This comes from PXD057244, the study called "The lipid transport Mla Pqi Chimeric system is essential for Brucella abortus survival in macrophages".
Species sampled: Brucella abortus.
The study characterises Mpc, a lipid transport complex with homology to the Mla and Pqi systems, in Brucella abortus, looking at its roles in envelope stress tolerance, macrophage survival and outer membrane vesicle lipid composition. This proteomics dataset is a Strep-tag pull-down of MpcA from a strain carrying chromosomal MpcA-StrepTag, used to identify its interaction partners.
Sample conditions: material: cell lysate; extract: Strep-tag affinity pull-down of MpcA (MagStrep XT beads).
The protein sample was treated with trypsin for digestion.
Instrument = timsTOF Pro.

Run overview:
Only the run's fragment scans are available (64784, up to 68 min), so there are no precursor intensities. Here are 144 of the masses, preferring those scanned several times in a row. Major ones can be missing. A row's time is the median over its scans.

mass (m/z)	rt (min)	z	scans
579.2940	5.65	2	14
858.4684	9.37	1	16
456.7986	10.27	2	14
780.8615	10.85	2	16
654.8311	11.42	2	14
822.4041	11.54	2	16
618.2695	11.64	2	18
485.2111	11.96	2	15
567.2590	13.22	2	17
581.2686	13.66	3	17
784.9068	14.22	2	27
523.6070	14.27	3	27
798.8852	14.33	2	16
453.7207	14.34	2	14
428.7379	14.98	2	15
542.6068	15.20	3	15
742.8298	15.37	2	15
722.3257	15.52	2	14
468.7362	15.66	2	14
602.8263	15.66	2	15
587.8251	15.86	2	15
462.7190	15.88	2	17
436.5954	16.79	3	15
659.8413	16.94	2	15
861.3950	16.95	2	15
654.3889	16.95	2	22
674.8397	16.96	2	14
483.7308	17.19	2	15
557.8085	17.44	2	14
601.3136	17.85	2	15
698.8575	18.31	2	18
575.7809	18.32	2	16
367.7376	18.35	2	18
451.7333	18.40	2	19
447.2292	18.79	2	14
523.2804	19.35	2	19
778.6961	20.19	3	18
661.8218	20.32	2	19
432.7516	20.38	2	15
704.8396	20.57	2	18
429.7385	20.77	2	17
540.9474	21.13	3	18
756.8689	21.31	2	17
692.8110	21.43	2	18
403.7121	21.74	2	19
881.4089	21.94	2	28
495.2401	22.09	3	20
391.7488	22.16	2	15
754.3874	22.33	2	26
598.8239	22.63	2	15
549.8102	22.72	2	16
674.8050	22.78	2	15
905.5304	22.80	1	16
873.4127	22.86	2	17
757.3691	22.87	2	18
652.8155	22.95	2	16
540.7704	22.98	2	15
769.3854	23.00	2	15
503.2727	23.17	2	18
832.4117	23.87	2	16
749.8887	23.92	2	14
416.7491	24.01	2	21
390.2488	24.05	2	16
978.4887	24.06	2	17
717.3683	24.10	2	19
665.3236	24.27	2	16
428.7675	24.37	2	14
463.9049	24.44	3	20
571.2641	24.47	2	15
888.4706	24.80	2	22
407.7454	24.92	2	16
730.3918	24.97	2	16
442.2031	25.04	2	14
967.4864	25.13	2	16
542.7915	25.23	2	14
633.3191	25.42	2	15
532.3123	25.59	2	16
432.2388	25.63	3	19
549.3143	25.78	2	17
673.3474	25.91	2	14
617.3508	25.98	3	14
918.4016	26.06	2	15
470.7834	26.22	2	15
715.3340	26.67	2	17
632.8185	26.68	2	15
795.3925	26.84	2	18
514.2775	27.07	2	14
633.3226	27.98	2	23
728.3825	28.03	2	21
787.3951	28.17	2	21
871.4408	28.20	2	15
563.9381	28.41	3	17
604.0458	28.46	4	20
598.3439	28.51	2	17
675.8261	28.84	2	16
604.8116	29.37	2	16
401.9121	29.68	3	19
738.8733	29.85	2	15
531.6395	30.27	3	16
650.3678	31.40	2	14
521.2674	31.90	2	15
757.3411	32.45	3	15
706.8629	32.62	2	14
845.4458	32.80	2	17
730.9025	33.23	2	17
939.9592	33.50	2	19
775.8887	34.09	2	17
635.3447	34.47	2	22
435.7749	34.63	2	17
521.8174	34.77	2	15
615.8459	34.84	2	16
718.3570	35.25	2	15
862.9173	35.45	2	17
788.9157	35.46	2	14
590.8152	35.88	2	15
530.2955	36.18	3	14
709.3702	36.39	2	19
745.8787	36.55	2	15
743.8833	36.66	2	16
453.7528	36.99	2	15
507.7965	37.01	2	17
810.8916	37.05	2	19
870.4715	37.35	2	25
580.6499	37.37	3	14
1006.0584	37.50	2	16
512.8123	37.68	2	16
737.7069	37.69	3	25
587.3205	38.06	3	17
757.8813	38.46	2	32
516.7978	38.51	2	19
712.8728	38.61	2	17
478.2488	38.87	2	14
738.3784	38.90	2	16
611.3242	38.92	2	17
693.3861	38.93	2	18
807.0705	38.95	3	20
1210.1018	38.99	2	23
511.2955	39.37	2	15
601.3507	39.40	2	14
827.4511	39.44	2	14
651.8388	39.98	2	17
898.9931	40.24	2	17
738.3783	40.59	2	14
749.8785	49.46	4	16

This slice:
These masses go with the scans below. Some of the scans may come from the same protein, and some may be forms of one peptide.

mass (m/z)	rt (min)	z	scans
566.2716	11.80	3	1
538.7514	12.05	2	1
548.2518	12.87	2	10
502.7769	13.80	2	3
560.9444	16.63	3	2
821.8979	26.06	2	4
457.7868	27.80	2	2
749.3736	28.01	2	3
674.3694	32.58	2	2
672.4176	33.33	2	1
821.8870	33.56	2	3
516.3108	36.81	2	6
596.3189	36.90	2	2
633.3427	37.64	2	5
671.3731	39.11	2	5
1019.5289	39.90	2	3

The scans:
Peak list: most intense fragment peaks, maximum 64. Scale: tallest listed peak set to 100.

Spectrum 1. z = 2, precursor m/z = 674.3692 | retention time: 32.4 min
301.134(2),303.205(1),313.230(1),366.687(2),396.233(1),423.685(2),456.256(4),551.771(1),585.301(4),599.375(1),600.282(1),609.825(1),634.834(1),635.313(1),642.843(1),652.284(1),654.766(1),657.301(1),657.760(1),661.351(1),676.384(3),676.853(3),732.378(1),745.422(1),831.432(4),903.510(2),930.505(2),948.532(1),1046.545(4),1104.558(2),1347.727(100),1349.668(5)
Interpretation: RALDEFVVDGVK, high
Peak annotations: y3 (303.205), a3 (313.230), b6(2+) (366.687), b4 (456.256), b10(2+) (551.771), b5 (585.301), b6 (732.378), y7-18 (745.422), b7 (831.432), b8 (930.505), precursor (1347.727)

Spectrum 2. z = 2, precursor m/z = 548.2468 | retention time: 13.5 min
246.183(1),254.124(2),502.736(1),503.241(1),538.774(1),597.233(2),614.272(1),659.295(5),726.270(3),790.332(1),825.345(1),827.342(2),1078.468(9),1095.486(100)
Interpretation: NRVEC[+57.0215]MMR, high
Peak annotations: b2-17 (254.124), y4 (597.233), b5 (659.295), y5 (726.270), b6 (790.332), y6 (825.345), precursor (1095.486)

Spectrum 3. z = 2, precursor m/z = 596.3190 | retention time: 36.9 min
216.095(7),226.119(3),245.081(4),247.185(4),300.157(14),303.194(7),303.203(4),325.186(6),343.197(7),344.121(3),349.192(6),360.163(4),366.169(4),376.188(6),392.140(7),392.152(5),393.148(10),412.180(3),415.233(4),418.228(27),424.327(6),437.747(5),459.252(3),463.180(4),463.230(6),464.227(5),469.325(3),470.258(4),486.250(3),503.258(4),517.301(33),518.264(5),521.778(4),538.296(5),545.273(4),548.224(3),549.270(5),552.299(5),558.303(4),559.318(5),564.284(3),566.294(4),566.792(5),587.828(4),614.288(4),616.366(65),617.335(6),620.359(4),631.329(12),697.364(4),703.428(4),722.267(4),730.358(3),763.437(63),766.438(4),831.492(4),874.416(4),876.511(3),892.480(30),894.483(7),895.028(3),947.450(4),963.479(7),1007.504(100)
Interpretation: ALDEFVVDGVK, very high
Peak annotations: b3 (300.157), y3 (303.203), internal-EFV (376.188), y4 (418.228), y5 (517.301), y6 (616.366), y7 (763.437), y8 (892.480), y9 (1007.504)

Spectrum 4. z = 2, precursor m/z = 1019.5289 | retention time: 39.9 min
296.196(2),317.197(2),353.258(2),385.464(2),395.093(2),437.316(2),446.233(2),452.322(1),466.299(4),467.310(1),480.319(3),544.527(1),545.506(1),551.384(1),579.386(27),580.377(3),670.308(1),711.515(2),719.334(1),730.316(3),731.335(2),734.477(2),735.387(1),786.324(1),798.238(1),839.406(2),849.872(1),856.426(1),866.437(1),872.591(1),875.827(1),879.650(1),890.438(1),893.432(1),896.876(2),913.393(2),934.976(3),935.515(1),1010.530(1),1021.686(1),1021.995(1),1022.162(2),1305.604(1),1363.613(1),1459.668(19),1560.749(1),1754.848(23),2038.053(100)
Interpretation: LGIPVVPGSDGGVTDEVEAAR, high
Peak annotations: internal-PVV (296.196), y3 (317.197), y4 (446.233), a5 (452.322), b5 (480.319), b6 (579.386), y8 (890.438), b10 (935.515), precursor-18(2+) (1010.530), y13 (1305.604), y15 (1459.668), y18 (1754.848), precursor (2038.053)

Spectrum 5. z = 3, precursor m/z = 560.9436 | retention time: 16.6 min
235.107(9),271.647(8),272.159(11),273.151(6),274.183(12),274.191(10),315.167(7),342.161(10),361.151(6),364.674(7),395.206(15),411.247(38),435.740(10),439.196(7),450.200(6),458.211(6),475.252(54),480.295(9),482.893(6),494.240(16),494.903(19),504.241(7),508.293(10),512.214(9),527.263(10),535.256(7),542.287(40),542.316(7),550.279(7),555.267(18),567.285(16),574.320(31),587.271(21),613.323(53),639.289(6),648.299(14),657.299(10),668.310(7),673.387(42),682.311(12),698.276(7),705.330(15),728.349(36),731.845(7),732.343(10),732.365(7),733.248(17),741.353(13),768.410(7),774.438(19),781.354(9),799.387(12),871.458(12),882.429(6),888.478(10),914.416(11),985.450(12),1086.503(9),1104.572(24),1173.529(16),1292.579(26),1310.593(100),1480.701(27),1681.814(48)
Interpretation: TVAVHSTADADAMHVR, very high
Peak annotations: y4(2+) (271.647), b3 (272.159), y2 (274.191), y6(2+) (364.674), internal-AVHS (395.206), y3 (411.247), a5 (480.295), y14(3+) (494.240), b5 (508.293), y15(3+) (527.263), y4 (542.287), precursor-17(3+) (555.267), y11(2+) (587.271), y5 (613.323), y13(2+) (705.330), y6 (728.349), y14-18(2+) (731.845), y14-17(2+) (732.343), y7 (799.387), b9 (882.429), y8 (914.416), y9 (985.450), y10 (1086.503), y11 (1173.529), y12-18 (1292.579), y12 (1310.593), y14 (1480.701)
Looks chimeric with: AYNTVVPSSGK (2+, m/z 561.79): b2 (235.107), b4 (450.200), y5 (475.252), y6 (574.320), y7 (673.387), y8 (774.438), y9 (888.478)

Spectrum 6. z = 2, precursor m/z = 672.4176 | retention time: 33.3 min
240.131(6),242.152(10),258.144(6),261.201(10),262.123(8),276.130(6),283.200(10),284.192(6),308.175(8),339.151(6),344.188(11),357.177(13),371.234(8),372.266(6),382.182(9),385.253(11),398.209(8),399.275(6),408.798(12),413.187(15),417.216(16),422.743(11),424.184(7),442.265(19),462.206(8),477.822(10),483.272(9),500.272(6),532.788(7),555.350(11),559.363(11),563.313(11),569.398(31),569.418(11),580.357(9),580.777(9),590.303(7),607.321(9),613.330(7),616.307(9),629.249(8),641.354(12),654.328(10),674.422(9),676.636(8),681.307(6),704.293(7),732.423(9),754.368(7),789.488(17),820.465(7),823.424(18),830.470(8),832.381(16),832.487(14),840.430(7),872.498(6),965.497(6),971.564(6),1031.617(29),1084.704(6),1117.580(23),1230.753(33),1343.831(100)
Interpretation: IAKEIGYPVIIK, very high
Peak annotations: internal-GYPV (417.216), b4 (442.265), b5 (555.350), y5 (569.398), y10(2+) (580.357), y7 (789.488), b8 (872.498), b9 (971.564), y9 (1031.617), y11 (1230.753), precursor (1343.831)

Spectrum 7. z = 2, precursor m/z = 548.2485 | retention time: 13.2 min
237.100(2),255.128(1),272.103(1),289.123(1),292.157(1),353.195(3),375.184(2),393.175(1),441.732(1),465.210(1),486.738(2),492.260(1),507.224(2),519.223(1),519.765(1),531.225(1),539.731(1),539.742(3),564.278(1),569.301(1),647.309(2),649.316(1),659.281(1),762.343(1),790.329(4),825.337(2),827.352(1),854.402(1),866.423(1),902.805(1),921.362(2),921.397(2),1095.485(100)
Same precursor as scan 2 and at about the same time. Shared peaks include that scan's b5, b6 and y6.
Interpretation: NRVEC[+57.0215]MMR, high
Peak annotations: b3-17 (353.195), precursor-17(2+) (539.731), b5 (659.281), a6 (762.343), b6 (790.329), y6 (825.337), b7 (921.362), precursor (1095.485)

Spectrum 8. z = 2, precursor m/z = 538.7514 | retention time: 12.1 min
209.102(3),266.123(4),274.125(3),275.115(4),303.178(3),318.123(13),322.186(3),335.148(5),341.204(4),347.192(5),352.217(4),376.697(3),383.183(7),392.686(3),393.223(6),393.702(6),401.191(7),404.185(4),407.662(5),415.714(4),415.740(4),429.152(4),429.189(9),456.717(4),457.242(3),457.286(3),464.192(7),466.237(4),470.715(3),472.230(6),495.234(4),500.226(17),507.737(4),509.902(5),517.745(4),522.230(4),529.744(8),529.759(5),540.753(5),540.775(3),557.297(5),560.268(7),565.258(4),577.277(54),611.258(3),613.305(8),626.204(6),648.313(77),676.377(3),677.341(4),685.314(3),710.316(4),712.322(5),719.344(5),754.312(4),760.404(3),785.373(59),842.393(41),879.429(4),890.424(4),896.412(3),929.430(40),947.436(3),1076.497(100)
Interpretation: FSGHAIEC[+57.0215]R, very high
Peak annotations: internal-HA (209.102), internal-GHA (266.123), y2-17 (318.123), internal-HAI (322.186), y2 (335.148), a4 (401.191), b4 (429.189), y3 (464.192), a5 (472.230), b5 (500.226), precursor-18(2+) (529.744), y4 (577.277), b6 (613.305), y5 (648.313), y6 (785.373), y7 (842.393), y8 (929.430), precursor (1076.497)

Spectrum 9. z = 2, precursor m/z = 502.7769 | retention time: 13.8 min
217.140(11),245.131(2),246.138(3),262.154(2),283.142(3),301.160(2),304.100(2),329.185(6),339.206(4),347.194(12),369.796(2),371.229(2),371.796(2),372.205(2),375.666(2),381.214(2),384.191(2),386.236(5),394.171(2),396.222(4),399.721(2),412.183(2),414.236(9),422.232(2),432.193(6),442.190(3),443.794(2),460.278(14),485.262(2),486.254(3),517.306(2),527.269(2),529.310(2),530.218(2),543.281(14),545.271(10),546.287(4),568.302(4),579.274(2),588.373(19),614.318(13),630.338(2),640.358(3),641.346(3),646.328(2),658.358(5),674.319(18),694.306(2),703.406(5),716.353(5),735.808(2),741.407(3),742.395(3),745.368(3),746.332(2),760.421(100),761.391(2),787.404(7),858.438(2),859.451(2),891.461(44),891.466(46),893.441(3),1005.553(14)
Interpretation: IMGDKIEAK, very high
Peak annotations: a2 (217.140), b2 (245.131), y3-18 (329.185), y3 (347.194), internal-KIE (371.229), y7-17(2+) (372.205), internal-GDKI (414.236), internal-MGDK (432.193), y4 (460.278), internal-DKIE (486.254), b5-18 (527.269), b5 (545.271), y5 (588.373), b6-18 (640.358), b6 (658.358), y6 (703.406), y7 (760.421), b7 (787.404), b8 (858.438), y8 (891.461)

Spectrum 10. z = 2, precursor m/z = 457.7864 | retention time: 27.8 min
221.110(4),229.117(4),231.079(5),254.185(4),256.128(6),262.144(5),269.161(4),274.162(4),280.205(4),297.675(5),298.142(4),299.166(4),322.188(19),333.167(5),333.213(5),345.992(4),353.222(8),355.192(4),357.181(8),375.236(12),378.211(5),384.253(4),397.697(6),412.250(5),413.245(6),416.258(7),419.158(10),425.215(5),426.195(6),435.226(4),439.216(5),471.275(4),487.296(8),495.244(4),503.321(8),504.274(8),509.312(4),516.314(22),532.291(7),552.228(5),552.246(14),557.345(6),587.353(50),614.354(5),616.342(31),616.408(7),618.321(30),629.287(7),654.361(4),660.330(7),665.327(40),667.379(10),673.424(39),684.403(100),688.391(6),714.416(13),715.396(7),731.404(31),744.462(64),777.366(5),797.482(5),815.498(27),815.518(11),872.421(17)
Interpretation: VAAGLGLSVK, very high
Peak annotations: b4 (299.166), y3 (333.213), b5 (412.250), y5 (503.321), y6 (616.408), y7 (673.424), y8 (744.462), y9-18 (797.482), y9 (815.498)
Looks chimeric with: ALINELSR (2+, m/z 458.27): y3 (375.236), y4 (504.274), y5 (618.321), y6 (731.404)

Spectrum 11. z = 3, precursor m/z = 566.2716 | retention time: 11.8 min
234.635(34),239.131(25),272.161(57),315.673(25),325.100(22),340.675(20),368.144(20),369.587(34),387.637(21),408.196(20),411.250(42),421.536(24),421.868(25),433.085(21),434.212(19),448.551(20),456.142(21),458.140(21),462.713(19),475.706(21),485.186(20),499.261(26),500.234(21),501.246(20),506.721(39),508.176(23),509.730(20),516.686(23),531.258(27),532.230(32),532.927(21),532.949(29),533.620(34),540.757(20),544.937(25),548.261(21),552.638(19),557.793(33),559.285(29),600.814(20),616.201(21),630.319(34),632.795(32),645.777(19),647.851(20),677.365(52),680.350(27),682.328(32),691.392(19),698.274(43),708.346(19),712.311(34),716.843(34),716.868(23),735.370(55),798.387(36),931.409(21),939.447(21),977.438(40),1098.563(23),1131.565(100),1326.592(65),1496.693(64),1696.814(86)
Compared with scan 5, the neutral mass is about 15.98 Da heavier. Shared peaks include that scan's b3 and y3. Shifted by that mass: that scan's y12 to 1326.592, y14 to 1496.693.
Interpretation: TVAVHSTADADAM[+15.9949]HVR, high
Peak annotations: b3 (272.161), y7(2+) (408.196), y3 (411.250), y6-64 (680.350), b14(2+) (712.311), y15(2+) (798.387), y12 (1326.592), y14 (1496.693), precursor (1696.814)

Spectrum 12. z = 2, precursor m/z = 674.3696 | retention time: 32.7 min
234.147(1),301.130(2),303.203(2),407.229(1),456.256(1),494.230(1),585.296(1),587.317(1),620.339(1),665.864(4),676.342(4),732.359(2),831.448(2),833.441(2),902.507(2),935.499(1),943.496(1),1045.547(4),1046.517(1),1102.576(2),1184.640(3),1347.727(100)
The same precursor as scan 1 and at about the same time. Recurring here: scan 1's b4, b5, b7 and y3.
Interpretation: RALDEFVVDGVK, high
Peak annotations: y3 (303.203), b4 (456.256), b5 (585.296), y11-18(2+) (587.317), precursor-17(2+) (665.864), b6 (732.359), b7 (831.448), b9 (1045.547), y10-18 (1102.576), precursor (1347.727)

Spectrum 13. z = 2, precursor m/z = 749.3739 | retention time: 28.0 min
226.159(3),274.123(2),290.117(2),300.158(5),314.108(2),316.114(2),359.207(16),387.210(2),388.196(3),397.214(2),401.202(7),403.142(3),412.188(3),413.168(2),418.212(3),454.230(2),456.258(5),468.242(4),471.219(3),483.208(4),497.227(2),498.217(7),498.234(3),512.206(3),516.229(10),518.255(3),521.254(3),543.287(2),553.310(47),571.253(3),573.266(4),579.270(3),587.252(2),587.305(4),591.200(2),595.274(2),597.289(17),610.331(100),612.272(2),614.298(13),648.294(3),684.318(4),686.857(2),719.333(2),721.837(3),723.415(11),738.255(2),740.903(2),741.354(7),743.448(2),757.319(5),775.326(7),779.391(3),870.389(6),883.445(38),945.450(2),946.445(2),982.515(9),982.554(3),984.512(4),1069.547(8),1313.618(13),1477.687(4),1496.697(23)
Interpretation: LADESVC[+57.0215]IGPPPSR, very high
Peak annotations: internal-C[+57.0215]I (274.123), b3 (300.158), internal-ADE (316.114), y3 (359.207), y4 (456.258), b5-18 (498.217), b5 (516.229), y5 (553.310), b6-18 (597.289), y6 (610.331), y13-17(2+) (684.318), y7 (723.415), b7-18 (757.319), b7 (775.326), y8 (883.445), y9 (982.515), y10 (1069.547), y12 (1313.618)

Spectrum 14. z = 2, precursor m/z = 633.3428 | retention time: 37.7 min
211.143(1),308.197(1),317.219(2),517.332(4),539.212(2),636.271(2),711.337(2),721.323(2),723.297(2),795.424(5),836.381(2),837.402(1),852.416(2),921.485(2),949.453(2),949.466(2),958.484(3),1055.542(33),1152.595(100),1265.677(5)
Interpretation: IPPYYDSLIGK, very high
Peak annotations: b2 (211.143), b3 (308.197), y3 (317.219), y5 (517.332), internal-PYYD (539.212), internal-PPYYDS (723.297), y7 (795.424), b7 (836.381), b8 (949.466), y8 (958.484), y9 (1055.542), y10 (1152.595), precursor (1265.677)

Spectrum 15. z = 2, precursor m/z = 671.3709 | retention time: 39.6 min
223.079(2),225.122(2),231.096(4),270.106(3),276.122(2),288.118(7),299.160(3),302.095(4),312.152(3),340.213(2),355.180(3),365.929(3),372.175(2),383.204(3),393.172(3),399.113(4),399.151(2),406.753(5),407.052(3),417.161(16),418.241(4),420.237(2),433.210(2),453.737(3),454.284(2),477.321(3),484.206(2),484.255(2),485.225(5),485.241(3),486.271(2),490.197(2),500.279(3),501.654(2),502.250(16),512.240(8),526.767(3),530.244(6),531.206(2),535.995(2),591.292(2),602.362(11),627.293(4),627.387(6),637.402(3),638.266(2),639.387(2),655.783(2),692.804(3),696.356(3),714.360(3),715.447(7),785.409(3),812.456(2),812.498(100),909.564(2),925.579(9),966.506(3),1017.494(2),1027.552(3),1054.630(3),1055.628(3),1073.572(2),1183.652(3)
Interpretation: SAEELPIALATAR, very high
Peak annotations: b3-18 (270.106), b3 (288.118), internal-EEL (372.175), b4-18 (399.151), y8(2+) (406.753), b4 (417.161), y4 (418.241), y9-18(2+) (454.284), a5 (502.250), b5-18 (512.240), b5 (530.244), y6 (602.362), b6 (627.293), y7 (715.447), y8 (812.498), y9 (925.579), y10 (1054.630), y11 (1183.652)

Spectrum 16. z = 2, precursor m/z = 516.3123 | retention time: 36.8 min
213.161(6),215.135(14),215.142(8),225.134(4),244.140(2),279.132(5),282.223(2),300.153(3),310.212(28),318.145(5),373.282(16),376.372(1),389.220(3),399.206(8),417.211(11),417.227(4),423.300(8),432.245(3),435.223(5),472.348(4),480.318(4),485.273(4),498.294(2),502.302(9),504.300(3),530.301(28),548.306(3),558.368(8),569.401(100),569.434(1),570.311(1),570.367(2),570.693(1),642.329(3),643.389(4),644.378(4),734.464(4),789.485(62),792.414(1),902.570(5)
Interpretation: EIGYPVIIK, very high
Peak annotations: internal-VI (213.161), b3 (300.153), internal-PVI (310.212), internal-GYP (318.145), y3 (373.282), internal-GYPV (417.211), y4 (472.348), y5 (569.401), y7 (789.485), y8 (902.570)

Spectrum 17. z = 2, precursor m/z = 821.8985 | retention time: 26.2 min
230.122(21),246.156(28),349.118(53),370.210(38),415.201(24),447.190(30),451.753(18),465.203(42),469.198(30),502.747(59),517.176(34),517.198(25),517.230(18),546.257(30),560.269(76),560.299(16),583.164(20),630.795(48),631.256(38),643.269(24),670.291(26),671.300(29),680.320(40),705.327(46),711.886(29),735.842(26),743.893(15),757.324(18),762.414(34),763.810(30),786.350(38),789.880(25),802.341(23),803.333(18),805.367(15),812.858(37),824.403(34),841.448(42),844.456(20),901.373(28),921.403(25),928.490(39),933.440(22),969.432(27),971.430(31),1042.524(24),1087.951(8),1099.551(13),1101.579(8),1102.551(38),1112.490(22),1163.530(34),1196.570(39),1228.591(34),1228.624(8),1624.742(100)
Interpretation: VWEEGNSPALNAEAR, very high
Peak annotations: y2 (246.156), b3 (415.201), y5 (560.269), b7 (802.341), y8 (841.448), y9 (928.490), y10 (1042.524), y11 (1099.551), y12 (1228.591)

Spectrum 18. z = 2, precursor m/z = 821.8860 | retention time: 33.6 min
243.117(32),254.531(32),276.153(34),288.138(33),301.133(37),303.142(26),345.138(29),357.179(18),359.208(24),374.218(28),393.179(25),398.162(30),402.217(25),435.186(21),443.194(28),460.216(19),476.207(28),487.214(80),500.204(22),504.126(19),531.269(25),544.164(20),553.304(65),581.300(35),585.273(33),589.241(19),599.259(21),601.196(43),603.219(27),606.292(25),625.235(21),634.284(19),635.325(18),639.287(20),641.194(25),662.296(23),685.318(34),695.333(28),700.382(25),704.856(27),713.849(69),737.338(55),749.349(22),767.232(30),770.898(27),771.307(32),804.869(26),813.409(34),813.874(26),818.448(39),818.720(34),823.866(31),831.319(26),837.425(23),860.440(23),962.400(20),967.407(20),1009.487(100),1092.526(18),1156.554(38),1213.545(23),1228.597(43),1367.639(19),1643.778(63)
Interpretation: SEAGAAFGDDAVYIEK, high
Peak annotations: y2 (276.153), b4 (345.138), b5-18 (398.162), b6 (487.214), a7 (606.292), b7 (634.284), y14(2+) (713.849), y7 (837.425), y9 (1009.487), y10 (1156.554)

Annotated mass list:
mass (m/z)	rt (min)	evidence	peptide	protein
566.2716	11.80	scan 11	TVAVHSTADADAM[+15.9949]HVR	accC
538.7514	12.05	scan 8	FSGHAIEC[+57.0215]R	accC
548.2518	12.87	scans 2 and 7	NRVEC[+57.0215]MMR	accC
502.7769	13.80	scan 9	IMGDKIEAK	accC
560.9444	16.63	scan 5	TVAVHSTADADAMHVR	accC
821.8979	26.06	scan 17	VWEEGNSPALNAEAR	accC
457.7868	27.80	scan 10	VAAGLGLSVK	accC
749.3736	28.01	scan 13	LADESVC[+57.0215]IGPPPSR	accC
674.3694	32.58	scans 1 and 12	RALDEFVVDGVK	accC
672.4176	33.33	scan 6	IAKEIGYPVIIK	accC
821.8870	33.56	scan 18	SEAGAAFGDDAVYIEK	accC
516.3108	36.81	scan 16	EIGYPVIIK	accC
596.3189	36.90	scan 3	ALDEFVVDGVK	accC
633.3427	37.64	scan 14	IPPYYDSLIGK	accC
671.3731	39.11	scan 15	SAEELPIALATAR	accC
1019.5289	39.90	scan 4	LGIPVVPGSDGGVTDEVEAAR	accC

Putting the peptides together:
- Scans 1, 2, 3, 4, 5, 6, 7, 8, 9, 10, 11, 12, 13, 14, 15, 16, 17 and 18: 15 peptides of Biotin carboxylase (accC, Q57DK3). These scans cover residues 28-57, 112-120, 126-158, 173-201, 238-252, 314-323, 329-337, 376-386, 393-400 and 403-414 of its 452 residues.